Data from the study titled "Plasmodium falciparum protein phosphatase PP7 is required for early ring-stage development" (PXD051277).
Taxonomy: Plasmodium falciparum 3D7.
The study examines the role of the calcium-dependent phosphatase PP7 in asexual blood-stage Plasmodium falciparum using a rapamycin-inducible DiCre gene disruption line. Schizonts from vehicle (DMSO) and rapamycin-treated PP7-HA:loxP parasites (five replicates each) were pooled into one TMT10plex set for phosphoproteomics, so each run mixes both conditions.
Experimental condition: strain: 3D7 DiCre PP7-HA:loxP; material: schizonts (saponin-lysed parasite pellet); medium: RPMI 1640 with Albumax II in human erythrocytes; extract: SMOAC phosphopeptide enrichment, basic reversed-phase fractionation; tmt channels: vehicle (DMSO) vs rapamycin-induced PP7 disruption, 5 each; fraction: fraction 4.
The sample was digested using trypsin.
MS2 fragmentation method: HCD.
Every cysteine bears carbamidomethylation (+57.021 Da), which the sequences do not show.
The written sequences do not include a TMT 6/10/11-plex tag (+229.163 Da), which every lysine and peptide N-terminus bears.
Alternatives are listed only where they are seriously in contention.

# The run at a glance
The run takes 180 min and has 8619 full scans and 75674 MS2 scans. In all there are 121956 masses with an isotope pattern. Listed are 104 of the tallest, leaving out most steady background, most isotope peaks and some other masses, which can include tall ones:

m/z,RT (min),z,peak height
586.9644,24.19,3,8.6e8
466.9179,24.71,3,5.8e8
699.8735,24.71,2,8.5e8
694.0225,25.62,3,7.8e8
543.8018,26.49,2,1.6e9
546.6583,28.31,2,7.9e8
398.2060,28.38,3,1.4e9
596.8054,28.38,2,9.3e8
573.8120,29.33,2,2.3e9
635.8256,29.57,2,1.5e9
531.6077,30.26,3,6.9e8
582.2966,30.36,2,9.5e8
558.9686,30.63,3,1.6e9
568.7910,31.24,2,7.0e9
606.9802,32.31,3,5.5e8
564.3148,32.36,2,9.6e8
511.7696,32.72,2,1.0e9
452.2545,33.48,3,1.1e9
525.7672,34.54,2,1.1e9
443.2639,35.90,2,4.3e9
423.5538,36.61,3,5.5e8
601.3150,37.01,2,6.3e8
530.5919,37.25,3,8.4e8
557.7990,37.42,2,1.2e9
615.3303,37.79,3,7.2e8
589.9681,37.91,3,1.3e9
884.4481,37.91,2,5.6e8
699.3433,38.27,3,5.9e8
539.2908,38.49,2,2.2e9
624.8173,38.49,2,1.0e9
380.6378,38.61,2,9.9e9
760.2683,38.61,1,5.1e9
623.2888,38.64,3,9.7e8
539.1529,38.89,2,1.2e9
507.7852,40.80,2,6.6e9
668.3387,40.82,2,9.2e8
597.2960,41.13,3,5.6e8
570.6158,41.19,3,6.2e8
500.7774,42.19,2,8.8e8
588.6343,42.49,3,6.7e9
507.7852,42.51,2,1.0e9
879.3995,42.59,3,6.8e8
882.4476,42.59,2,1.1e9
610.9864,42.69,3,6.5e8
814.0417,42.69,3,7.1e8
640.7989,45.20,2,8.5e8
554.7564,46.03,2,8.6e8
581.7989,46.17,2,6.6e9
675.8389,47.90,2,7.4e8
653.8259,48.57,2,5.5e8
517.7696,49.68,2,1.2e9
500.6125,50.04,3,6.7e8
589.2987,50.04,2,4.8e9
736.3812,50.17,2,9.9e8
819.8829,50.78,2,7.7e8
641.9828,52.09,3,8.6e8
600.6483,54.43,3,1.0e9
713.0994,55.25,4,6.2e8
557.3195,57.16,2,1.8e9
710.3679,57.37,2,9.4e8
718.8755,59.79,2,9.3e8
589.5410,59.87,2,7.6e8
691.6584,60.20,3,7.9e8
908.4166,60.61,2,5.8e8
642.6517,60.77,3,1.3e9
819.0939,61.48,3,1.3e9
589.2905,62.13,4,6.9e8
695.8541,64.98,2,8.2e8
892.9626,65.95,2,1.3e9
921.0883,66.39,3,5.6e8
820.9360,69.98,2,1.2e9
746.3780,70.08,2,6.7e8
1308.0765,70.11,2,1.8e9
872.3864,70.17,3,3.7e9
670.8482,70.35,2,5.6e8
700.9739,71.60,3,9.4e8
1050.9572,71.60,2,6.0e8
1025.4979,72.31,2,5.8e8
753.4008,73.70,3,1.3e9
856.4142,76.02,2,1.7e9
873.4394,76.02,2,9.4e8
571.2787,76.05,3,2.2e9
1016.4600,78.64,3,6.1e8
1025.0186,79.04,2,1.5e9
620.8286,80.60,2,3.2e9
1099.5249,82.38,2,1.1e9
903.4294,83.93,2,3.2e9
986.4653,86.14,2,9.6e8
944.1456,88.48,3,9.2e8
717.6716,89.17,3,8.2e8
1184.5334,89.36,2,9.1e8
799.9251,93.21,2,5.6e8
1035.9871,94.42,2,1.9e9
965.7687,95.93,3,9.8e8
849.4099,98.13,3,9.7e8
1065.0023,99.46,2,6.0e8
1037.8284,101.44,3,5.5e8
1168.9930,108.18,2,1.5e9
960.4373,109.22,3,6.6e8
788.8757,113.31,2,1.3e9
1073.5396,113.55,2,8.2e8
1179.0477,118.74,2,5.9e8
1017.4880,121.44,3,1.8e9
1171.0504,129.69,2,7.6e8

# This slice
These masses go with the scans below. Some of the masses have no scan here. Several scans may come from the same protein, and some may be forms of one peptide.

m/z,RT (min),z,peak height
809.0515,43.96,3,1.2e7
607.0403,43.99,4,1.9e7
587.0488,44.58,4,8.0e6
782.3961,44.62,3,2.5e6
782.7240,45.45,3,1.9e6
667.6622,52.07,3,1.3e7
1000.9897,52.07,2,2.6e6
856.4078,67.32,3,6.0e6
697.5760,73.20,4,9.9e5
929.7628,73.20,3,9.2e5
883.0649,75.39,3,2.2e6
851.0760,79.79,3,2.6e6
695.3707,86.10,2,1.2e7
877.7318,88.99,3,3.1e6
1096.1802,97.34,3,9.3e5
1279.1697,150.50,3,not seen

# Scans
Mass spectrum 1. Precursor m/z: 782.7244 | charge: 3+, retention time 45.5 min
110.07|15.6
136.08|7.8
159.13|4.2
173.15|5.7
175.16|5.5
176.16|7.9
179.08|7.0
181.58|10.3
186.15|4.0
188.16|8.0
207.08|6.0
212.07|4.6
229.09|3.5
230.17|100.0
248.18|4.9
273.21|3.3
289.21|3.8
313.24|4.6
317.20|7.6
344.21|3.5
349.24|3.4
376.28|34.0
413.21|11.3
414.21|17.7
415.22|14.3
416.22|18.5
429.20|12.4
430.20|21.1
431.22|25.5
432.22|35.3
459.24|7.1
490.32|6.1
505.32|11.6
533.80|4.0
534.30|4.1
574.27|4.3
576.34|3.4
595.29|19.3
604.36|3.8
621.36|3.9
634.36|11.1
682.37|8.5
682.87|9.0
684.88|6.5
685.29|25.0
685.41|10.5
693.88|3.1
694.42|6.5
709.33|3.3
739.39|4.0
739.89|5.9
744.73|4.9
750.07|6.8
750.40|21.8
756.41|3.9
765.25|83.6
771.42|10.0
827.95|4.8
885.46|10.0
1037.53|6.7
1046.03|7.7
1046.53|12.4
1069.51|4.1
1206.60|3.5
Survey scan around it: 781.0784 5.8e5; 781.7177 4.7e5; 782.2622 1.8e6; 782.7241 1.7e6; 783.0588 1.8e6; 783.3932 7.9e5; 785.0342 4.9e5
Potential peptides: {"SYDNKIS(ph)N(deam)NHEEK": 0.90}
Peak assignments:
110.07|15.6 (imm(H))
136.08|7.8 (imm(Y))
159.13|4.2 (n/a)
173.15|5.7 (n/a)
175.16|5.5 (n/a)
176.16|7.9 (n/a)
179.08|7.0 (n/a)
181.58|10.3 (n/a)
186.15|4.0 (n/a)
188.16|8.0 (n/a)
207.08|6.0 (n/a)
212.07|4.6 (n/a)
229.09|3.5 (n/a)
230.17|100.0 (tag ion)
248.18|4.9 (n/a)
273.21|3.3 (n/a)
289.21|3.8 (a1)
313.24|4.6 (n/a)
317.20|7.6 (b1)
344.21|3.5 (n/a)
349.24|3.4 (n/a)
376.28|34.0 (y1)
413.21|11.3 (n/a)
414.21|17.7 (n/a)
415.22|14.3 (n/a)
416.22|18.5 (n/a)
429.20|12.4 (n/a)
430.20|21.1 (n/a)
431.22|25.5 (n/a)
432.22|35.3 (n/a)
459.24|7.1 (n/a)
490.32|6.1 (n/a)
505.32|11.6 (y2)
533.80|4.0 (b5++)
534.30|4.1 (b5++ iso1)
574.27|4.3 (n/a)
576.34|3.4 (n/a)
595.29|19.3 (b3)
604.36|3.8 (n/a)
621.36|3.9 (n/a)
634.36|11.1 (y3)
682.37|8.5 (b8-H3PO4++)
682.87|9.0 (b8-H3PO4++ iso1)
684.88|6.5 (n/a)
685.29|25.0 (n/a)
685.41|10.5 (n/a)
693.88|3.1 (n/a)
694.42|6.5 (n/a)
709.33|3.3 (b4)
739.39|4.0 (b9-H3PO4++)
739.89|5.9 (b9-H3PO4++ iso1)
744.73|4.9 (n/a)
750.07|6.8 (p-H3PO4+++)
750.40|21.8 (internal YDNK)
756.41|3.9 (n/a)
765.25|83.6 (n/a)
771.42|10.0 (y4)
827.95|4.8 (n/a)
885.46|10.0 (y5)
1037.53|6.7 (n/a)
1046.03|7.7 (n/a)
1046.53|12.4 (n/a)
1069.51|4.1 (y7-H3PO4)
1206.60|3.5 (n/a)

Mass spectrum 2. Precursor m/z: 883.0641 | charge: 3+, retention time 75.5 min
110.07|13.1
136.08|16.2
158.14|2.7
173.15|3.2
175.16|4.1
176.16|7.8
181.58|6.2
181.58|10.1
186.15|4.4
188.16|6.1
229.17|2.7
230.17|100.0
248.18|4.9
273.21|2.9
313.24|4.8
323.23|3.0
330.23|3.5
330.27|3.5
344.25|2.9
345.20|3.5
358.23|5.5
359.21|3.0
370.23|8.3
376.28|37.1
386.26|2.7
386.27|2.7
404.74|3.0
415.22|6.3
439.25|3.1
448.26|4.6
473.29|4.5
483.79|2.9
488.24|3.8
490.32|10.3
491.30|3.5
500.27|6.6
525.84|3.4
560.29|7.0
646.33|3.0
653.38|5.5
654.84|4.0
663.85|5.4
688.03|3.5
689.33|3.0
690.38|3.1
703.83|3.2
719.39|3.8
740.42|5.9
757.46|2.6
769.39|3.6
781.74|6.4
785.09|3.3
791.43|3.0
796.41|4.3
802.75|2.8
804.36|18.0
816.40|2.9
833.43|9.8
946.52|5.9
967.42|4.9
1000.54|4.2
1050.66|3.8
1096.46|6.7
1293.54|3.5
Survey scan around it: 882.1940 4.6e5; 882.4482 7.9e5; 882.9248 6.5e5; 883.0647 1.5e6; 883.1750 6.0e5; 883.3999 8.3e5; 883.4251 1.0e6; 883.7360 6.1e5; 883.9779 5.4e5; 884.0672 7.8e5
Potential peptides: {"QSDEDYEM(ox)NPSIT(ph)S(ph)LRK": 0.80, "QSDEDYEM(ox)NPS(ph)ITS(ph)LRK": 0.10, "QSDEDYEM(ox)NPS(ph)IT(ph)SLRK": 0.05}
Localization is not certain.
Peak assignments under the best match:
110.07|13.1 (n/a)
136.08|16.2 (imm(Y))
158.14|2.7 (n/a)
173.15|3.2 (n/a)
175.16|4.1 (n/a)
176.16|7.8 (n/a)
181.58|6.2 (n/a)
181.58|10.1 (n/a)
186.15|4.4 (n/a)
188.16|6.1 (n/a)
229.17|2.7 (n/a)
230.17|100.0 (tag ion)
248.18|4.9 (n/a)
273.21|2.9 (n/a)
313.24|4.8 (n/a)
323.23|3.0 (y3++)
330.23|3.5 (a1)
330.27|3.5 (n/a)
344.25|2.9 (n/a)
345.20|3.5 (n/a)
358.23|5.5 (b1)
359.21|3.0 (n/a)
370.23|8.3 (n/a)
376.28|37.1 (y1)
386.26|2.7 (n/a)
386.27|2.7 (n/a)
404.74|3.0 (n/a)
415.22|6.3 (n/a)
439.25|3.1 (n/a)
448.26|4.6 (y5-H3PO4++)
473.29|4.5 (n/a)
483.79|2.9 (n/a)
488.24|3.8 (y5-H2O++)
490.32|10.3 (n/a)
491.30|3.5 (n/a)
500.27|6.6 (n/a)
525.84|3.4 (n/a)
560.29|7.0 (b3)
646.33|3.0 (n/a)
653.38|5.5 (n/a)
654.84|4.0 (n/a)
663.85|5.4 (n/a)
688.03|3.5 (n/a)
689.33|3.0 (b4)
690.38|3.1 (n/a)
703.83|3.2 (n/a)
719.39|3.8 (n/a)
740.42|5.9 (n/a)
757.46|2.6 (n/a)
769.39|3.6 (n/a)
781.74|6.4 (n/a)
785.09|3.3 (n/a)
791.43|3.0 (n/a)
796.41|4.3 (n/a)
802.75|2.8 (n/a)
804.36|18.0 (b5)
816.40|2.9 (n/a)
833.43|9.8 (n/a)
946.52|5.9 (n/a)
967.42|4.9 (b6)
1000.54|4.2 (n/a)
1050.66|3.8 (n/a)
1096.46|6.7 (b7)
1293.54|3.5 (b9-CH4SO)

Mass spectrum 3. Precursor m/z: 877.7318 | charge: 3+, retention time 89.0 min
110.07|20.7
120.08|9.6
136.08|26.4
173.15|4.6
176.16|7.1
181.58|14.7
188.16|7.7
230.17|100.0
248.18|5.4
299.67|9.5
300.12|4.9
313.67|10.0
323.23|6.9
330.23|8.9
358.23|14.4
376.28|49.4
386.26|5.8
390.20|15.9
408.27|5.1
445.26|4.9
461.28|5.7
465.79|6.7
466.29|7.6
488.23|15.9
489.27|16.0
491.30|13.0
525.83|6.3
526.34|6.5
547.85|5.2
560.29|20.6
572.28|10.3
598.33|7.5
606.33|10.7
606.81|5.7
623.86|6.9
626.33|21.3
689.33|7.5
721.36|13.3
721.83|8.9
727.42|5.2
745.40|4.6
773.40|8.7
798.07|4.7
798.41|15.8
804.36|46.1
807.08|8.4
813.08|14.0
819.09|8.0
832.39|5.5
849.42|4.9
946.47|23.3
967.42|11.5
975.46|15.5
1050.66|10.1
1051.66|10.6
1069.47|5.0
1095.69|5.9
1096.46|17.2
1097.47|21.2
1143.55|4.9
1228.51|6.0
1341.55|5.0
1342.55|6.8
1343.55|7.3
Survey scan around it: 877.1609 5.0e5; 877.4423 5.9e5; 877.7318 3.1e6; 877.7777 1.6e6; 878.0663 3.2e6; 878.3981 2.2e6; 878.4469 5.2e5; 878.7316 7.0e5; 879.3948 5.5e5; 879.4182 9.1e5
Potential peptides: {"QSDEDYEMNPS(ph)ITS(ph)LRK": 0.50, "QSDEDYEMNPSIT(ph)S(ph)LRK": 0.25, "QSDEDYEMNPS(ph)IT(ph)SLRK": 0.25}
Localization is not certain.
Peak assignments under the best match:
110.07|20.7 (n/a)
120.08|9.6 (n/a)
136.08|26.4 (imm(Y))
173.15|4.6 (n/a)
176.16|7.1 (n/a)
181.58|14.7 (n/a)
188.16|7.7 (n/a)
230.17|100.0 (tag ion)
248.18|5.4 (n/a)
299.67|9.5 (n/a)
300.12|4.9 (n/a)
313.67|10.0 (n/a)
323.23|6.9 (y3++)
330.23|8.9 (a1)
358.23|14.4 (b1)
376.28|49.4 (y1)
386.26|5.8 (n/a)
390.20|15.9 (n/a)
408.27|5.1 (y5-H3PO4++)
445.26|4.9 (b2)
461.28|5.7 (n/a)
465.79|6.7 (n/a)
466.29|7.6 (n/a)
488.23|15.9 (n/a)
489.27|16.0 (n/a)
491.30|13.0 (n/a)
525.83|6.3 (n/a)
526.34|6.5 (n/a)
547.85|5.2 (n/a)
560.29|20.6 (b3)
572.28|10.3 (n/a)
598.33|7.5 (n/a)
606.33|10.7 (n/a)
606.81|5.7 (n/a)
623.86|6.9 (n/a)
626.33|21.3 (n/a)
689.33|7.5 (b4)
721.36|13.3 (n/a)
721.83|8.9 (n/a)
727.42|5.2 (n/a)
745.40|4.6 (n/a)
773.40|8.7 (n/a)
798.07|4.7 (n/a)
798.41|15.8 (n/a)
804.36|46.1 (b5)
807.08|8.4 (n/a)
813.08|14.0 (n/a)
819.09|8.0 (n/a)
832.39|5.5 (n/a)
849.42|4.9 (n/a)
946.47|23.3 (n/a)
967.42|11.5 (b6)
975.46|15.5 (n/a)
1050.66|10.1 (n/a)
1051.66|10.6 (n/a)
1069.47|5.0 (n/a)
1095.69|5.9 (n/a)
1096.46|17.2 (b7)
1097.47|21.2 (b7 iso1)
1143.55|4.9 (n/a)
1228.51|6.0 (n/a)
1341.55|5.0 (b9)
1342.55|6.8 (b9 iso1)
1343.55|7.3 (b9 iso2)

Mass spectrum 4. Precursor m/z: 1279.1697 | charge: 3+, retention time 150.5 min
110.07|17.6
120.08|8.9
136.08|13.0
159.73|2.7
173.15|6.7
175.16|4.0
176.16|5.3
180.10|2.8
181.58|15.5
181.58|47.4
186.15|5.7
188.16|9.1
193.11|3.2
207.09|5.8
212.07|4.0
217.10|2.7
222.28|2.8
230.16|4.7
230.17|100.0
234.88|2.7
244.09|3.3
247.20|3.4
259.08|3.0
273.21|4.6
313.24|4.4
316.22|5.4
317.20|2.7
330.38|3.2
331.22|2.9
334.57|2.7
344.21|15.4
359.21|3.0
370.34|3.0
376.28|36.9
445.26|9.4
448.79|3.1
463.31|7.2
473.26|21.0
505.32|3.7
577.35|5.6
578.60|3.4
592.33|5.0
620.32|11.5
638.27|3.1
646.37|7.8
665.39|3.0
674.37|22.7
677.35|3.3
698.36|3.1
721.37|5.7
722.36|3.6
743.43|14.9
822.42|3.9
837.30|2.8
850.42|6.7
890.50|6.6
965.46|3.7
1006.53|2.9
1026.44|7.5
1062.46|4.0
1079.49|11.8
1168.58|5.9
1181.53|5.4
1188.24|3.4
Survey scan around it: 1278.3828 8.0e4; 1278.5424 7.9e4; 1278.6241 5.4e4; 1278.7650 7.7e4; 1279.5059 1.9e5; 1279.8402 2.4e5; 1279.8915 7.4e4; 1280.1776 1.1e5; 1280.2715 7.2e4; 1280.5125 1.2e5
Potential peptides: {"NEFTENDT(ph)TYSFNDS(ph)HMFYDFPS(ph)NSK": 0.15, "NEFTENDT(ph)TYS(ph)FNDSHMFYDFPS(ph)NSK": 0.10, "NEFTENDTT(ph)YSFNDS(ph)HMFYDFPS(ph)NSK": 0.10, "NEFTENDT(ph)T(ph)YSFNDSHMFYDFPS(ph)NSK": 0.10}
Localization is not certain.
Peak assignments under the best match:
110.07|17.6 (imm(H))
120.08|8.9 (imm(F))
136.08|13.0 (imm(Y))
159.73|2.7 (n/a)
173.15|6.7 (n/a)
175.16|4.0 (n/a)
176.16|5.3 (n/a)
180.10|2.8 (n/a)
181.58|15.5 (n/a)
181.58|47.4 (n/a)
186.15|5.7 (n/a)
188.16|9.1 (n/a)
193.11|3.2 (n/a)
207.09|5.8 (n/a)
212.07|4.0 (n/a)
217.10|2.7 (n/a)
222.28|2.8 (n/a)
230.16|4.7 (n/a)
230.17|100.0 (tag ion)
234.88|2.7 (n/a)
244.09|3.3 (n/a)
247.20|3.4 (n/a)
259.08|3.0 (n/a)
273.21|4.6 (n/a)
313.24|4.4 (n/a)
316.22|5.4 (a1)
317.20|2.7 (n/a)
330.38|3.2 (n/a)
331.22|2.9 (n/a)
334.57|2.7 (n/a)
344.21|15.4 (b1)
359.21|3.0 (n/a)
370.34|3.0 (n/a)
376.28|36.9 (y1)
445.26|9.4 (a2)
448.79|3.1 (n/a)
463.31|7.2 (y2)
473.26|21.0 (b2)
505.32|3.7 (n/a)
577.35|5.6 (y3)
578.60|3.4 (n/a)
592.33|5.0 (a3)
620.32|11.5 (b3)
638.27|3.1 (n/a)
646.37|7.8 (y4-H3PO4)
665.39|3.0 (n/a)
674.37|22.7 (n/a)
677.35|3.3 (n/a)
698.36|3.1 (n/a)
721.37|5.7 (b4)
722.36|3.6 (n/a)
743.43|14.9 (y5-H3PO4)
822.42|3.9 (a5)
837.30|2.8 (n/a)
850.42|6.7 (b5)
890.50|6.6 (y6-H3PO4)
965.46|3.7 (n/a)
1006.53|2.9 (n/a)
1026.44|7.5 (n/a)
1062.46|4.0 (b7-NH3)
1079.49|11.8 (b7)
1168.58|5.9 (y8-H3PO4)
1181.53|5.4 (n/a)
1188.24|3.4 (n/a)

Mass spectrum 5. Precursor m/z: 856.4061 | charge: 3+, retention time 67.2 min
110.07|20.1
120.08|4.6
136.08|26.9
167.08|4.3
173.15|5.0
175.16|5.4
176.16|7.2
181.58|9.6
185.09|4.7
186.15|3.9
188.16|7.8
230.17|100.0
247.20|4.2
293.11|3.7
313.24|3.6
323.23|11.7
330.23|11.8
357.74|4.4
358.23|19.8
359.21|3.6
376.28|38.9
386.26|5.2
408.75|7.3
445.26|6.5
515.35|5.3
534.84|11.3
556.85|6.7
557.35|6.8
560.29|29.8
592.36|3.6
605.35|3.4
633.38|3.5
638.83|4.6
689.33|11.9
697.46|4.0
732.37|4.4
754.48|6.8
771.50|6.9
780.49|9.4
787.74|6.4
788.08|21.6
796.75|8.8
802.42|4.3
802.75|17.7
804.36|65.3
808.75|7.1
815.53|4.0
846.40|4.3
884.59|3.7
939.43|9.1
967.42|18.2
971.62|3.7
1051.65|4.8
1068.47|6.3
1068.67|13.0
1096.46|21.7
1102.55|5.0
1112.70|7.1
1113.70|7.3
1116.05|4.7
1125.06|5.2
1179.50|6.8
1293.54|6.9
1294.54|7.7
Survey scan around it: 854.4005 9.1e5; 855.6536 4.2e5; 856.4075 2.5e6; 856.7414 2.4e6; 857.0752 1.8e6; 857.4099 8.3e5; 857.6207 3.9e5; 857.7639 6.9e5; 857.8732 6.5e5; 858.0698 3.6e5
Potential peptides: {"QSDEDYEM(ox)NPSITS(ph)LRK": 0.85, "QSDEDYEM(ox)NPSIT(ph)SLRK": 0.10, "QSDEDYEM(ox)NPS(ph)ITSLRK": 0.05}
Localization is not certain.
Peak assignments under the best match:
110.07|20.1 (n/a)
120.08|4.6 (n/a)
136.08|26.9 (imm(Y))
167.08|4.3 (internal PS-H2O)
173.15|5.0 (n/a)
175.16|5.4 (n/a)
176.16|7.2 (n/a)
181.58|9.6 (n/a)
185.09|4.7 (internal PS)
186.15|3.9 (n/a)
188.16|7.8 (n/a)
230.17|100.0 (tag ion)
247.20|4.2 (n/a)
293.11|3.7 (internal YE)
313.24|3.6 (n/a)
323.23|11.7 (y3++)
330.23|11.8 (a1)
357.74|4.4 (y4-H3PO4++)
358.23|19.8 (b1)
359.21|3.6 (n/a)
376.28|38.9 (y1)
386.26|5.2 (n/a)
408.75|7.3 (n/a)
445.26|6.5 (b2)
515.35|5.3 (y2-NH3)
534.84|11.3 (n/a)
556.85|6.7 (y8-H3PO4++)
557.35|6.8 (y8-H3PO4++ iso1)
560.29|29.8 (b3)
592.36|3.6 (n/a)
605.35|3.4 (n/a)
633.38|3.5 (n/a)
638.83|4.6 (n/a)
689.33|11.9 (b4)
697.46|4.0 (n/a)
732.37|4.4 (n/a)
754.48|6.8 (n/a)
771.50|6.9 (n/a)
780.49|9.4 (n/a)
787.74|6.4 (n/a)
788.08|21.6 (n/a)
796.75|8.8 (n/a)
802.42|4.3 (n/a)
802.75|17.7 (n/a)
804.36|65.3 (b5)
808.75|7.1 (n/a)
815.53|4.0 (y5-H3PO4)
846.40|4.3 (n/a)
884.59|3.7 (n/a)
939.43|9.1 (a6)
967.42|18.2 (b6)
971.62|3.7 (n/a)
1051.65|4.8 (n/a)
1068.47|6.3 (a7)
1068.67|13.0 (n/a)
1096.46|21.7 (b7)
1102.55|5.0 (n/a)
1112.70|7.1 (y8-H3PO4)
1113.70|7.3 (y8-H3PO4 iso1)
1116.05|4.7 (n/a)
1125.06|5.2 (n/a)
1179.50|6.8 (b8-CH4SO)
1293.54|6.9 (b9-CH4SO)
1294.54|7.7 (b9-CH4SO iso1)

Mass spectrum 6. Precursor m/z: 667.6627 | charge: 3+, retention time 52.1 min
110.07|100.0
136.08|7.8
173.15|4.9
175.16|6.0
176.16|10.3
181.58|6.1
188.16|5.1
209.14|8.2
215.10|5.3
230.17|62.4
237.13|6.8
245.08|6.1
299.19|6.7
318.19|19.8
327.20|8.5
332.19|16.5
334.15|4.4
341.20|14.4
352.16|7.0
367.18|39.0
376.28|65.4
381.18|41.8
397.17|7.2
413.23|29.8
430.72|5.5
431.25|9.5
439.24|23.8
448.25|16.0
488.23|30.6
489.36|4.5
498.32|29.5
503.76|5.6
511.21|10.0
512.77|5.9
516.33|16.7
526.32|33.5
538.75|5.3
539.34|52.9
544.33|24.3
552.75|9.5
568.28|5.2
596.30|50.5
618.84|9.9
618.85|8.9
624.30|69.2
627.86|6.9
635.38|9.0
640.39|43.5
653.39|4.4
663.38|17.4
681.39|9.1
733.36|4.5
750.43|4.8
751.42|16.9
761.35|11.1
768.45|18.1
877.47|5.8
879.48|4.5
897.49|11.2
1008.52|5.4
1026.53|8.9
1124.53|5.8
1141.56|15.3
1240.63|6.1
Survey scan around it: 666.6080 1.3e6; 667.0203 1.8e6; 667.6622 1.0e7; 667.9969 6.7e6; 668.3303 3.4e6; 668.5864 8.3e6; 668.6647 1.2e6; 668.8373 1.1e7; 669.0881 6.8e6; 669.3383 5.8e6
Potential peptides: {"S(ph)NIHVDEEQTYK": 0.99}
Peak assignments:
110.07|100.0 (imm(H))
136.08|7.8 (imm(Y))
173.15|4.9 (n/a)
175.16|6.0 (n/a)
176.16|10.3 (n/a)
181.58|6.1 (n/a)
188.16|5.1 (n/a)
209.14|8.2 (internal HV-CO)
215.10|5.3 (internal VD)
230.17|62.4 (tag ion)
237.13|6.8 (internal HV)
245.08|6.1 (internal DE)
299.19|6.7 (n/a)
318.19|19.8 (n/a)
327.20|8.5 (n/a)
332.19|16.5 (b4-H3PO4++)
334.15|4.4 (n/a)
341.20|14.4 (n/a)
352.16|7.0 (internal HVD)
367.18|39.0 (n/a)
376.28|65.4 (y1)
381.18|41.8 (b4++)
397.17|7.2 (b1)
413.23|29.8 (b2-H3PO4)
430.72|5.5 (b5++)
431.25|9.5 (n/a)
439.24|23.8 (b6-H3PO4++)
448.25|16.0 (n/a)
488.23|30.6 (b6++)
489.36|4.5 (n/a)
498.32|29.5 (n/a)
503.76|5.6 (b7-H3PO4++)
511.21|10.0 (b2)
512.77|5.9 (n/a)
516.33|16.7 (n/a)
526.32|33.5 (b3-H3PO4)
538.75|5.3 (n/a)
539.34|52.9 (y2)
544.33|24.3 (n/a)
552.75|9.5 (b7++)
568.28|5.2 (b8-H3PO4++)
596.30|50.5 (a3)
618.84|9.9 (n/a)
618.85|8.9 (n/a)
624.30|69.2 (b3)
627.86|6.9 (n/a)
635.38|9.0 (n/a)
640.39|43.5 (y3)
653.39|4.4 (n/a)
663.38|17.4 (b4-H3PO4)
681.39|9.1 (n/a)
733.36|4.5 (a4)
750.43|4.8 (y4-H2O)
751.42|16.9 (y4-NH3)
761.35|11.1 (b4)
768.45|18.1 (y4)
877.47|5.8 (b6-H3PO4)
879.48|4.5 (y5-H2O)
897.49|11.2 (y5)
1008.52|5.4 (y6-H2O)
1026.53|8.9 (y6)
1124.53|5.8 (y7-NH3)
1141.56|15.3 (y7)
1240.63|6.1 (y8)

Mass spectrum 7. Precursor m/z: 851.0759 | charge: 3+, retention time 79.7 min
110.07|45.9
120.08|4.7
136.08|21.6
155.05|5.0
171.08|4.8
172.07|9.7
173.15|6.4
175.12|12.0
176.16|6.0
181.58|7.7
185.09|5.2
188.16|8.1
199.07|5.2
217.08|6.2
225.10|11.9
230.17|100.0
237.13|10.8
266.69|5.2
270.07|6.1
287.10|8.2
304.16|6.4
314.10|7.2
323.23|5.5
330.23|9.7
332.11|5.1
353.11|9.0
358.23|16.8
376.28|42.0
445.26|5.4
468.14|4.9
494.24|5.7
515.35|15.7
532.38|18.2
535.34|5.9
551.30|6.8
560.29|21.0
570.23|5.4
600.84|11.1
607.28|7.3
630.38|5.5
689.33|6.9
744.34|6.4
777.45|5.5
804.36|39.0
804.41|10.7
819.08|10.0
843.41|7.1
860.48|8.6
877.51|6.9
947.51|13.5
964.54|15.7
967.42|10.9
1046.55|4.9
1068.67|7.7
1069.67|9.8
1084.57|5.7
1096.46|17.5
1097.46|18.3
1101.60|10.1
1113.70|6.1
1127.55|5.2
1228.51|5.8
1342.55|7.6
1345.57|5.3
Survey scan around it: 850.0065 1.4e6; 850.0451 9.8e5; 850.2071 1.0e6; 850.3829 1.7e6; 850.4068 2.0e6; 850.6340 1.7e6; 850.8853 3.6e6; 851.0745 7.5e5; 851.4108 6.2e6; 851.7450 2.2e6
Potential peptides: {"QSDEDYEMNPS(ph)ITSLRK": 0.40, "QSDEDYEMNPSITS(ph)LRK": 0.35, "QSDEDYEMNPSIT(ph)SLRK": 0.25}
Localization is not certain.
Peak assignments under the best match:
110.07|45.9 (n/a)
120.08|4.7 (n/a)
136.08|21.6 (imm(Y))
155.05|5.0 (n/a)
171.08|4.8 (n/a)
172.07|9.7 (n/a)
173.15|6.4 (n/a)
175.12|12.0 (n/a)
176.16|6.0 (n/a)
181.58|7.7 (n/a)
185.09|5.2 (n/a)
188.16|8.1 (n/a)
199.07|5.2 (n/a)
217.08|6.2 (n/a)
225.10|11.9 (n/a)
230.17|100.0 (tag ion)
237.13|10.8 (n/a)
266.69|5.2 (y2++)
270.07|6.1 (n/a)
287.10|8.2 (n/a)
304.16|6.4 (n/a)
314.10|7.2 (internal SDE-H2O)
323.23|5.5 (y3++)
330.23|9.7 (a1)
332.11|5.1 (internal SDE)
353.11|9.0 (n/a)
358.23|16.8 (b1)
376.28|42.0 (y1)
445.26|5.4 (b2)
468.14|4.9 (n/a)
494.24|5.7 (n/a)
515.35|15.7 (y2-NH3)
532.38|18.2 (y2)
535.34|5.9 (n/a)
551.30|6.8 (n/a)
560.29|21.0 (b3)
570.23|5.4 (n/a)
600.84|11.1 (n/a)
607.28|7.3 (n/a)
630.38|5.5 (n/a)
689.33|6.9 (b4)
744.34|6.4 (n/a)
777.45|5.5 (n/a)
804.36|39.0 (b5)
804.41|10.7 (n/a)
819.08|10.0 (n/a)
843.41|7.1 (n/a)
860.48|8.6 (n/a)
877.51|6.9 (n/a)
947.51|13.5 (n/a)
964.54|15.7 (n/a)
967.42|10.9 (b6)
1046.55|4.9 (n/a)
1068.67|7.7 (n/a)
1069.67|9.8 (n/a)
1084.57|5.7 (n/a)
1096.46|17.5 (b7)
1097.46|18.3 (b7 iso1)
1101.60|10.1 (n/a)
1113.70|6.1 (n/a)
1127.55|5.2 (n/a)
1228.51|5.8 (n/a)
1342.55|7.6 (n/a)
1345.57|5.3 (n/a)

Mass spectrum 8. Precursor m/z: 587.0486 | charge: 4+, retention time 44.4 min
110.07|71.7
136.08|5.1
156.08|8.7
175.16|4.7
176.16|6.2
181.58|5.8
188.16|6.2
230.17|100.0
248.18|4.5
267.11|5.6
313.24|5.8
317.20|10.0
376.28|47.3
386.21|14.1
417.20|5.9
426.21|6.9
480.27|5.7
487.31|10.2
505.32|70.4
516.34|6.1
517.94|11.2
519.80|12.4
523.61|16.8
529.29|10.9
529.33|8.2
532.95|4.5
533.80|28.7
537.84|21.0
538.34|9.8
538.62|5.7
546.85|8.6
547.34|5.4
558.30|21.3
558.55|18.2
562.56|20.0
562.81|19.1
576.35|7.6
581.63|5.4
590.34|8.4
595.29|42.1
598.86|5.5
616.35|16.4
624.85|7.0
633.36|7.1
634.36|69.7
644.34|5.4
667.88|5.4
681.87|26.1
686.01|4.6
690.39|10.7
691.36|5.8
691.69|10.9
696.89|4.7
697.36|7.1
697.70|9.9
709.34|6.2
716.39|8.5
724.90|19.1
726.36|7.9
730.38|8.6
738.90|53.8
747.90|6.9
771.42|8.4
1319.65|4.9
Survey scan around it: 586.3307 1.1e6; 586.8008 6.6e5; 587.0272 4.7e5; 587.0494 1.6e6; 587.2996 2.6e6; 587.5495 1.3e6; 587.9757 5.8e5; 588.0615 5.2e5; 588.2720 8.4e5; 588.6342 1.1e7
Against scan 1, the neutral mass is about 0.99 Da lighter. Shared peaks include that scan's b1, b3, b4, b5++, y1, y2, y3 and y4.
Potential peptides: {"SYDNKIS(ph)NNHEEK": 0.99}
Peak assignments:
110.07|71.7 (imm(H))
136.08|5.1 (imm(Y))
156.08|8.7 (n/a)
175.16|4.7 (n/a)
176.16|6.2 (n/a)
181.58|5.8 (n/a)
188.16|6.2 (n/a)
230.17|100.0 (tag ion)
248.18|4.5 (n/a)
267.11|5.6 (internal HE)
313.24|5.8 (n/a)
317.20|10.0 (b1)
376.28|47.3 (y1)
386.21|14.1 (y4++)
417.20|5.9 (n/a)
426.21|6.9 (n/a)
480.27|5.7 (b2)
487.31|10.2 (y2-H2O)
505.32|70.4 (y2)
516.34|6.1 (n/a)
517.94|11.2 (n/a)
519.80|12.4 (n/a)
523.61|16.8 (n/a)
529.29|10.9 (n/a)
529.33|8.2 (n/a)
532.95|4.5 (n/a)
533.80|28.7 (b5++)
537.84|21.0 (n/a)
538.34|9.8 (n/a)
538.62|5.7 (n/a)
546.85|8.6 (n/a)
547.34|5.4 (n/a)
558.30|21.3 (n/a)
558.55|18.2 (n/a)
562.56|20.0 (p-H3PO4++++)
562.81|19.1 (p-H3PO4++++ iso1)
576.35|7.6 (n/a)
581.63|5.4 (n/a)
590.34|8.4 (b6++)
595.29|42.1 (b3)
598.86|5.5 (n/a)
616.35|16.4 (y3-H2O)
624.85|7.0 (b7-H3PO4++)
633.36|7.1 (n/a)
634.36|69.7 (y3)
644.34|5.4 (n/a)
667.88|5.4 (n/a)
681.87|26.1 (b8-H3PO4++)
686.01|4.6 (n/a)
690.39|10.7 (n/a)
691.36|5.8 (n/a)
691.69|10.9 (n/a)
696.89|4.7 (n/a)
697.36|7.1 (n/a)
697.70|9.9 (n/a)
709.34|6.2 (b4)
716.39|8.5 (n/a)
724.90|19.1 (n/a)
726.36|7.9 (n/a)
730.38|8.6 (n/a)
738.90|53.8 (b9-H3PO4++)
747.90|6.9 (n/a)
771.42|8.4 (y4)
1319.65|4.9 (n/a)

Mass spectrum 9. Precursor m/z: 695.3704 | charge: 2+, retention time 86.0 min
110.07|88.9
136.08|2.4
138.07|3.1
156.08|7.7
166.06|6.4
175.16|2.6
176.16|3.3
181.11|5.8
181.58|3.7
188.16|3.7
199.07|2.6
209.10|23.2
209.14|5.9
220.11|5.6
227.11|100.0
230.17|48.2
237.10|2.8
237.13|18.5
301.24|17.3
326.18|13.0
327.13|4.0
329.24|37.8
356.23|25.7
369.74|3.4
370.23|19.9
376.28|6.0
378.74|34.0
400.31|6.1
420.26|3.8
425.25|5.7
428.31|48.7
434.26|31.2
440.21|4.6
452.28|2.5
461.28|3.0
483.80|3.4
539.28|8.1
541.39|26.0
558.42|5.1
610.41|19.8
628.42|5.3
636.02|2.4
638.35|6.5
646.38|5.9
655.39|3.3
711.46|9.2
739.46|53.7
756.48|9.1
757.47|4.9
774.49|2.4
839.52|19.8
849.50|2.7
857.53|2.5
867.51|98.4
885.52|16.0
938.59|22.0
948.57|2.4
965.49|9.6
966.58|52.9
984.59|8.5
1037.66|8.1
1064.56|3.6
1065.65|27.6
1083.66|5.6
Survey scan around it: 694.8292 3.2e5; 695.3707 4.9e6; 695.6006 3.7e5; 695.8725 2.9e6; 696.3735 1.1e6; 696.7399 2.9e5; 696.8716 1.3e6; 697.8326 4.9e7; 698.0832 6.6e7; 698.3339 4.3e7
Potential peptides: {"VVLS(ph)EQVVHA": 0.99}
Peak assignments:
110.07|88.9 (imm(H))
136.08|2.4 (n/a)
138.07|3.1 (n/a)
156.08|7.7 (n/a)
166.06|6.4 (n/a)
175.16|2.6 (n/a)
176.16|3.3 (n/a)
181.11|5.8 (n/a)
181.58|3.7 (n/a)
188.16|3.7 (n/a)
199.07|2.6 (n/a)
209.10|23.2 (y2-H2O)
209.14|5.9 (internal VH-CO)
220.11|5.6 (n/a)
227.11|100.0 (y2)
230.17|48.2 (tag ion)
237.10|2.8 (n/a)
237.13|18.5 (internal VH)
301.24|17.3 (a1)
326.18|13.0 (y3)
327.13|4.0 (n/a)
329.24|37.8 (b1)
356.23|25.7 (n/a)
369.74|3.4 (n/a)
370.23|19.9 (n/a)
376.28|6.0 (n/a)
378.74|34.0 (n/a)
400.31|6.1 (a2)
420.26|3.8 (n/a)
425.25|5.7 (y4)
428.31|48.7 (b2)
434.26|31.2 (n/a)
440.21|4.6 (n/a)
452.28|2.5 (n/a)
461.28|3.0 (n/a)
483.80|3.4 (n/a)
539.28|8.1 (n/a)
541.39|26.0 (b3)
558.42|5.1 (n/a)
610.41|19.8 (b4-H3PO4)
628.42|5.3 (n/a)
636.02|2.4 (n/a)
638.35|6.5 (n/a)
646.38|5.9 (p-H3PO4++)
655.39|3.3 (n/a)
711.46|9.2 (n/a)
739.46|53.7 (b5-H3PO4)
756.48|9.1 (n/a)
757.47|4.9 (n/a)
774.49|2.4 (n/a)
839.52|19.8 (n/a)
849.50|2.7 (n/a)
857.53|2.5 (n/a)
867.51|98.4 (b6-H3PO4)
885.52|16.0 (n/a)
938.59|22.0 (n/a)
948.57|2.4 (n/a)
965.49|9.6 (b6)
966.58|52.9 (b7-H3PO4)
984.59|8.5 (n/a)
1037.66|8.1 (n/a)
1064.56|3.6 (b7)
1065.65|27.6 (b8-H3PO4)
1083.66|5.6 (n/a)

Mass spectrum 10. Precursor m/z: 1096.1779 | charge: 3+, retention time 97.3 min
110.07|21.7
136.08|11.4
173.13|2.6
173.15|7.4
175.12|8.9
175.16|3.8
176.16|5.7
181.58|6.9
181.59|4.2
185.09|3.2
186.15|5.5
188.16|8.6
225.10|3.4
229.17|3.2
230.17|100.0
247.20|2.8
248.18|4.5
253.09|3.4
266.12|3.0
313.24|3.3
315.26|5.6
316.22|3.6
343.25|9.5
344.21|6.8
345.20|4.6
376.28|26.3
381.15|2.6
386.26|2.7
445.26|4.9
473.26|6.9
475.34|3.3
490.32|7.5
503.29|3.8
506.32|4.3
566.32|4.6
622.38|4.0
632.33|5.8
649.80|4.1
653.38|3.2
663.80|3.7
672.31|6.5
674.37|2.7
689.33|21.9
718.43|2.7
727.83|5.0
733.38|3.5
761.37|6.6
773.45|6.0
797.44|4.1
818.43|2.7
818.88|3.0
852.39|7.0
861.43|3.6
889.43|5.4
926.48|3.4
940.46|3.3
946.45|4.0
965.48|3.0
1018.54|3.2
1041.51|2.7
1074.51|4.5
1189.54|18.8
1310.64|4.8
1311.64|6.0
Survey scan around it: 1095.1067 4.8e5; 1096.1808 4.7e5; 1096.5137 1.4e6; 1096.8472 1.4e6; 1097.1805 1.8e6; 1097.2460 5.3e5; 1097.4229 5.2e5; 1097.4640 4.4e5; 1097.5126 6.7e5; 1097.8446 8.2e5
Potential peptides: {"NETDYIKQS(ph)DEDYEMNPSITSLR": 0.80, "NETDYIKQSDEDY(ph)EMNPSITSLR": 0.10}
Localization is not certain.
Peak assignments under the best match:
110.07|21.7 (n/a)
136.08|11.4 (imm(Y))
173.13|2.6 (n/a)
173.15|7.4 (n/a)
175.12|8.9 (y1)
175.16|3.8 (n/a)
176.16|5.7 (n/a)
181.58|6.9 (n/a)
181.59|4.2 (n/a)
185.09|3.2 (n/a)
186.15|5.5 (n/a)
188.16|8.6 (n/a)
225.10|3.4 (n/a)
229.17|3.2 (n/a)
230.17|100.0 (tag ion)
247.20|2.8 (n/a)
248.18|4.5 (n/a)
253.09|3.4 (n/a)
266.12|3.0 (n/a)
313.24|3.3 (n/a)
315.26|5.6 (n/a)
316.22|3.6 (a1)
343.25|9.5 (n/a)
344.21|6.8 (b1)
345.20|4.6 (n/a)
376.28|26.3 (n/a)
381.15|2.6 (n/a)
386.26|2.7 (n/a)
445.26|4.9 (a2)
473.26|6.9 (b2)
475.34|3.3 (n/a)
490.32|7.5 (n/a)
503.29|3.8 (n/a)
506.32|4.3 (n/a)
566.32|4.6 (n/a)
622.38|4.0 (n/a)
632.33|5.8 (n/a)
649.80|4.1 (n/a)
653.38|3.2 (n/a)
663.80|3.7 (n/a)
672.31|6.5 (n/a)
674.37|2.7 (n/a)
689.33|21.9 (b4)
718.43|2.7 (n/a)
727.83|5.0 (n/a)
733.38|3.5 (n/a)
761.37|6.6 (n/a)
773.45|6.0 (y7)
797.44|4.1 (n/a)
818.43|2.7 (n/a)
818.88|3.0 (n/a)
852.39|7.0 (b5)
861.43|3.6 (n/a)
889.43|5.4 (n/a)
926.48|3.4 (n/a)
940.46|3.3 (n/a)
946.45|4.0 (n/a)
965.48|3.0 (b6)
1018.54|3.2 (y9)
1041.51|2.7 (n/a)
1074.51|4.5 (n/a)
1189.54|18.8 (n/a)
1310.64|4.8 (y11)
1311.64|6.0 (y11 iso1)

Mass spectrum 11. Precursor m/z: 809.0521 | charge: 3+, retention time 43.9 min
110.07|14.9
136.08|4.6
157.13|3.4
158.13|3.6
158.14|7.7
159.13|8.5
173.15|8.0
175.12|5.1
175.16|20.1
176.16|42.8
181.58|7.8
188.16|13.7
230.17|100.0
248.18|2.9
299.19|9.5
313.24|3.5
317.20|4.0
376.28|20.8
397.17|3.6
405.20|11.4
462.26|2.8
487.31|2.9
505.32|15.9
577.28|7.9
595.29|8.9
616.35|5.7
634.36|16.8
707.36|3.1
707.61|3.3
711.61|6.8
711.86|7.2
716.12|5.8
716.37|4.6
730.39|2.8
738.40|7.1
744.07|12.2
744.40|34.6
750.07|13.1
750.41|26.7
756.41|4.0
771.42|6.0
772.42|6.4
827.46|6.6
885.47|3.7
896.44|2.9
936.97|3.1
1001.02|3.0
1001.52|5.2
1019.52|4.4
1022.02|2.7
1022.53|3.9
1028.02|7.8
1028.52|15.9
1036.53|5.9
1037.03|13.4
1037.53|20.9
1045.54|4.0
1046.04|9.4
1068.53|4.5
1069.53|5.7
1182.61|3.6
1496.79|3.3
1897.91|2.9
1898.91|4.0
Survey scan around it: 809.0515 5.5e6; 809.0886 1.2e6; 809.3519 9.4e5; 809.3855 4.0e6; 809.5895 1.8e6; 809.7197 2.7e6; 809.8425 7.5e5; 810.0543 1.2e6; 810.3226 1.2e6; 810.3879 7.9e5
Relative to scan 8, the neutral mass is about 79.97 Da heavier. Recurring here: scan 8's y1, y2, y3 and y4. Shifted by that mass: scan 8's b1 to 397.17.
Potential peptides: {"S(ph)YDNKIS(ph)NNHEEK": 0.99}
Peak assignments:
110.07|14.9 (imm(H))
136.08|4.6 (imm(Y))
157.13|3.4 (n/a)
158.13|3.6 (n/a)
158.14|7.7 (n/a)
159.13|8.5 (n/a)
173.15|8.0 (n/a)
175.12|5.1 (n/a)
175.16|20.1 (n/a)
176.16|42.8 (n/a)
181.58|7.8 (n/a)
188.16|13.7 (n/a)
230.17|100.0 (tag ion)
248.18|2.9 (n/a)
299.19|9.5 (n/a)
313.24|3.5 (n/a)
317.20|4.0 (n/a)
376.28|20.8 (y1)
397.17|3.6 (b1)
405.20|11.4 (n/a)
462.26|2.8 (b2-H3PO4)
487.31|2.9 (y2-H2O)
505.32|15.9 (y2)
577.28|7.9 (b3-H3PO4)
595.29|8.9 (n/a)
616.35|5.7 (y3-H2O)
634.36|16.8 (y3)
707.36|3.1 (n/a)
707.61|3.3 (n/a)
711.61|6.8 (n/a)
711.86|7.2 (n/a)
716.12|5.8 (n/a)
716.37|4.6 (n/a)
730.39|2.8 (n/a)
738.40|7.1 (n/a)
744.07|12.2 (n/a)
744.40|34.6 (n/a)
750.07|13.1 (n/a)
750.41|26.7 (n/a)
756.41|4.0 (n/a)
771.42|6.0 (y4)
772.42|6.4 (n/a)
827.46|6.6 (n/a)
885.47|3.7 (y5)
896.44|2.9 (n/a)
936.97|3.1 (n/a)
1001.02|3.0 (n/a)
1001.52|5.2 (n/a)
1019.52|4.4 (n/a)
1022.02|2.7 (n/a)
1022.53|3.9 (n/a)
1028.02|7.8 (n/a)
1028.52|15.9 (n/a)
1036.53|5.9 (n/a)
1037.03|13.4 (n/a)
1037.53|20.9 (n/a)
1045.54|4.0 (n/a)
1046.04|9.4 (n/a)
1068.53|4.5 (y7-H3PO4)
1069.53|5.7 (y7-H3PO4 iso1)
1182.61|3.6 (n/a)
1496.79|3.3 (n/a)
1897.91|2.9 (n/a)
1898.91|4.0 (n/a)

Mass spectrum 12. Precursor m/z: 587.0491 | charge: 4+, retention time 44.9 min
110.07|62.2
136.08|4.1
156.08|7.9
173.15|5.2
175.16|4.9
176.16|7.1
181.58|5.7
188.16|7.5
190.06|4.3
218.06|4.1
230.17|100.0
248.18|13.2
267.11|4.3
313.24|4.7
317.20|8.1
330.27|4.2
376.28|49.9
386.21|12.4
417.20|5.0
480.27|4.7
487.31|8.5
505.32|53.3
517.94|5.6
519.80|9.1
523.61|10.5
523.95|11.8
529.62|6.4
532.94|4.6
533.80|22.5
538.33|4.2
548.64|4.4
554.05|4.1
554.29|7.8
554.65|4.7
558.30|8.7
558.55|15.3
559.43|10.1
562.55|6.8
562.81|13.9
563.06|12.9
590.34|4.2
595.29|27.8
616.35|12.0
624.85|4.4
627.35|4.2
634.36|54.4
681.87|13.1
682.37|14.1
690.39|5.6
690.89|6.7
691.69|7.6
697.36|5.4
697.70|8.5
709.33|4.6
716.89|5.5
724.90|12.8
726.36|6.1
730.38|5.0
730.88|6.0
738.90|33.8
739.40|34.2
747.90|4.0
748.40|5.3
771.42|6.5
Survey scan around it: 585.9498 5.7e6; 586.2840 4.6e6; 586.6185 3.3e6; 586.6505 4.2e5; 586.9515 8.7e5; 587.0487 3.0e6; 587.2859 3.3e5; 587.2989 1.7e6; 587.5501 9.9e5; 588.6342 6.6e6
Same precursor as scan 8. The peaks in common include scan 8's b4, b5++, b6++, y1, y2, y3, y4 and y4++.
Potential peptides: {"SYDNKIS(ph)NNHEEK": 0.99}
Peak assignments:
110.07|62.2 (imm(H))
136.08|4.1 (imm(Y))
156.08|7.9 (n/a)
173.15|5.2 (n/a)
175.16|4.9 (n/a)
176.16|7.1 (n/a)
181.58|5.7 (n/a)
188.16|7.5 (n/a)
190.06|4.3 (n/a)
218.06|4.1 (n/a)
230.17|100.0 (tag ion)
248.18|13.2 (n/a)
267.11|4.3 (internal HE)
313.24|4.7 (n/a)
317.20|8.1 (b1)
330.27|4.2 (n/a)
376.28|49.9 (y1)
386.21|12.4 (y4++)
417.20|5.0 (n/a)
480.27|4.7 (b2)
487.31|8.5 (y2-H2O)
505.32|53.3 (y2)
517.94|5.6 (n/a)
519.80|9.1 (n/a)
523.61|10.5 (n/a)
523.95|11.8 (n/a)
529.62|6.4 (n/a)
532.94|4.6 (n/a)
533.80|22.5 (b5++)
538.33|4.2 (n/a)
548.64|4.4 (n/a)
554.05|4.1 (n/a)
554.29|7.8 (n/a)
554.65|4.7 (n/a)
558.30|8.7 (n/a)
558.55|15.3 (n/a)
559.43|10.1 (n/a)
562.55|6.8 (p-H3PO4++++)
562.81|13.9 (p-H3PO4++++ iso1)
563.06|12.9 (p-H3PO4++++ iso2)
590.34|4.2 (b6++)
595.29|27.8 (b3)
616.35|12.0 (y3-H2O)
624.85|4.4 (b7-H3PO4++)
627.35|4.2 (n/a)
634.36|54.4 (y3)
681.87|13.1 (b8-H3PO4++)
682.37|14.1 (b8-H3PO4++ iso1)
690.39|5.6 (n/a)
690.89|6.7 (n/a)
691.69|7.6 (n/a)
697.36|5.4 (n/a)
697.70|8.5 (n/a)
709.33|4.6 (b4)
716.89|5.5 (n/a)
724.90|12.8 (n/a)
726.36|6.1 (n/a)
730.38|5.0 (n/a)
730.88|6.0 (n/a)
738.90|33.8 (b9-H3PO4++)
739.40|34.2 (b9-H3PO4++ iso1)
747.90|4.0 (n/a)
748.40|5.3 (n/a)
771.42|6.5 (y4)

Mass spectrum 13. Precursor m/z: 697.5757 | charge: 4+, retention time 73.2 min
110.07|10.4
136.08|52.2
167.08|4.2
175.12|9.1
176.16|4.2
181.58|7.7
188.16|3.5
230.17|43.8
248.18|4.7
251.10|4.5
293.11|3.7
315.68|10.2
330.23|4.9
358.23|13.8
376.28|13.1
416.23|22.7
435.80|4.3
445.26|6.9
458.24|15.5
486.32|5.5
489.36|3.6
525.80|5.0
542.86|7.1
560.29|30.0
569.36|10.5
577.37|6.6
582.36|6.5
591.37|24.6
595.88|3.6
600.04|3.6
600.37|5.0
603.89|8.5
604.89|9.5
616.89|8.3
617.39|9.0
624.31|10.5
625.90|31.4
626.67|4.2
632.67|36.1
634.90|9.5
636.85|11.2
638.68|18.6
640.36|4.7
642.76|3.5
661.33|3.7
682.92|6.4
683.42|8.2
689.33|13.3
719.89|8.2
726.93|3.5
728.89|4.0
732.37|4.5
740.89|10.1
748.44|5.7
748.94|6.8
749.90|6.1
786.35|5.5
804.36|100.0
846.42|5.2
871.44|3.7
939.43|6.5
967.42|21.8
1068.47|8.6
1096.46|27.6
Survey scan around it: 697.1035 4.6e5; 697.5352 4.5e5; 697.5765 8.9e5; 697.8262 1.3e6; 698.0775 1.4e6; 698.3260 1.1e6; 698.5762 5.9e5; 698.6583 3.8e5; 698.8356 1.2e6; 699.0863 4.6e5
Against scan 5, the neutral mass is about 220.08 Da heavier. Shared peaks include that scan's b1, b2, b3, b4, b5, b6 and b7.
Potential peptides: {"QSDEDYEMNPS(ph)ITS(ph)LRKR": 0.90, "QSDEDYEMNPS(ph)IT(ph)SLRKR": 0.05}
Localization is not certain.
Peak assignments under the best match:
110.07|10.4 (n/a)
136.08|52.2 (imm(Y))
167.08|4.2 (n/a)
175.12|9.1 (y1)
176.16|4.2 (n/a)
181.58|7.7 (n/a)
188.16|3.5 (n/a)
230.17|43.8 (tag ion)
248.18|4.7 (n/a)
251.10|4.5 (n/a)
293.11|3.7 (n/a)
315.68|10.2 (n/a)
330.23|4.9 (a1)
358.23|13.8 (b1)
376.28|13.1 (n/a)
416.23|22.7 (n/a)
435.80|4.3 (y5-H3PO4++)
445.26|6.9 (b2)
458.24|15.5 (n/a)
486.32|5.5 (y6-H3PO4++)
489.36|3.6 (n/a)
525.80|5.0 (n/a)
542.86|7.1 (y7-H3PO4++)
560.29|30.0 (b3)
569.36|10.5 (n/a)
577.37|6.6 (n/a)
582.36|6.5 (n/a)
591.37|24.6 (n/a)
595.88|3.6 (n/a)
600.04|3.6 (n/a)
600.37|5.0 (n/a)
603.89|8.5 (n/a)
604.89|9.5 (n/a)
616.89|8.3 (n/a)
617.39|9.0 (n/a)
624.31|10.5 (n/a)
625.90|31.4 (n/a)
626.67|4.2 (n/a)
632.67|36.1 (n/a)
634.90|9.5 (n/a)
636.85|11.2 (n/a)
638.68|18.6 (n/a)
640.36|4.7 (n/a)
642.76|3.5 (n/a)
661.33|3.7 (a4)
682.92|6.4 (n/a)
683.42|8.2 (n/a)
689.33|13.3 (b4)
719.89|8.2 (n/a)
726.93|3.5 (n/a)
728.89|4.0 (n/a)
732.37|4.5 (n/a)
740.89|10.1 (n/a)
748.44|5.7 (n/a)
748.94|6.8 (n/a)
749.90|6.1 (n/a)
786.35|5.5 (b5-H2O)
804.36|100.0 (b5)
846.42|5.2 (y11++)
871.44|3.7 (n/a)
939.43|6.5 (a6)
967.42|21.8 (b6)
1068.47|8.6 (a7)
1096.46|27.6 (b7)

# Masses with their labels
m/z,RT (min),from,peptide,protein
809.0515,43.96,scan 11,S(ph)YDNKIS(ph)NNHEEK,GCalpha
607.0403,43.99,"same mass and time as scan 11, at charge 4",S(ph)YDNKIS(ph)NNHEEK,GCalpha
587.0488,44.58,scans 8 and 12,SYDNKIS(ph)NNHEEK,GCalpha
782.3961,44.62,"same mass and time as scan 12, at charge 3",SYDNKIS(ph)NNHEEK,GCalpha
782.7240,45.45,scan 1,SYDNKIS(ph)N(deam)NHEEK,GCalpha
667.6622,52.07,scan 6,S(ph)NIHVDEEQTYK,GCalpha
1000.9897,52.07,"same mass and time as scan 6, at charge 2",S(ph)NIHVDEEQTYK,GCalpha
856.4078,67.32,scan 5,QSDEDYEM(ox)NPSITS(ph)LRK (site uncertain),GCalpha
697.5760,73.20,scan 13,QSDEDYEMNPS(ph)ITS(ph)LRKR (site uncertain),GCalpha
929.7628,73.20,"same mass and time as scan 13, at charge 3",QSDEDYEMNPS(ph)ITS(ph)LRKR (site uncertain),GCalpha
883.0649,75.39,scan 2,QSDEDYEM(ox)NPSIT(ph)S(ph)LRK (site uncertain),GCalpha
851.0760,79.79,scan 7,QSDEDYEMNPS(ph)ITSLRK (site uncertain),GCalpha
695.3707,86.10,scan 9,VVLS(ph)EQVVHA,GCalpha
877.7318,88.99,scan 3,QSDEDYEMNPS(ph)ITS(ph)LRK (site uncertain),GCalpha
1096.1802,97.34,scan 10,NETDYIKQS(ph)DEDYEMNPSITSLR (site uncertain),GCalpha
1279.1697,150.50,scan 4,NEFTENDT(ph)TYSFNDS(ph)HMFYDFPS(ph)NSK (only a guess),"GCalpha, if the peptide is right"

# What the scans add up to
- Scans 1, 2, 3, 5, 6, 7, 8, 9, 10, 11, 12 and 13: 6 peptides of Guanylate cyclase alpha (GCalpha, Q8IHY1). These scans cover residues 2415-2426, 2430-2439, 2549-2573 and 2586-2598 of its 4226 residues. Scan 4 may belong here too.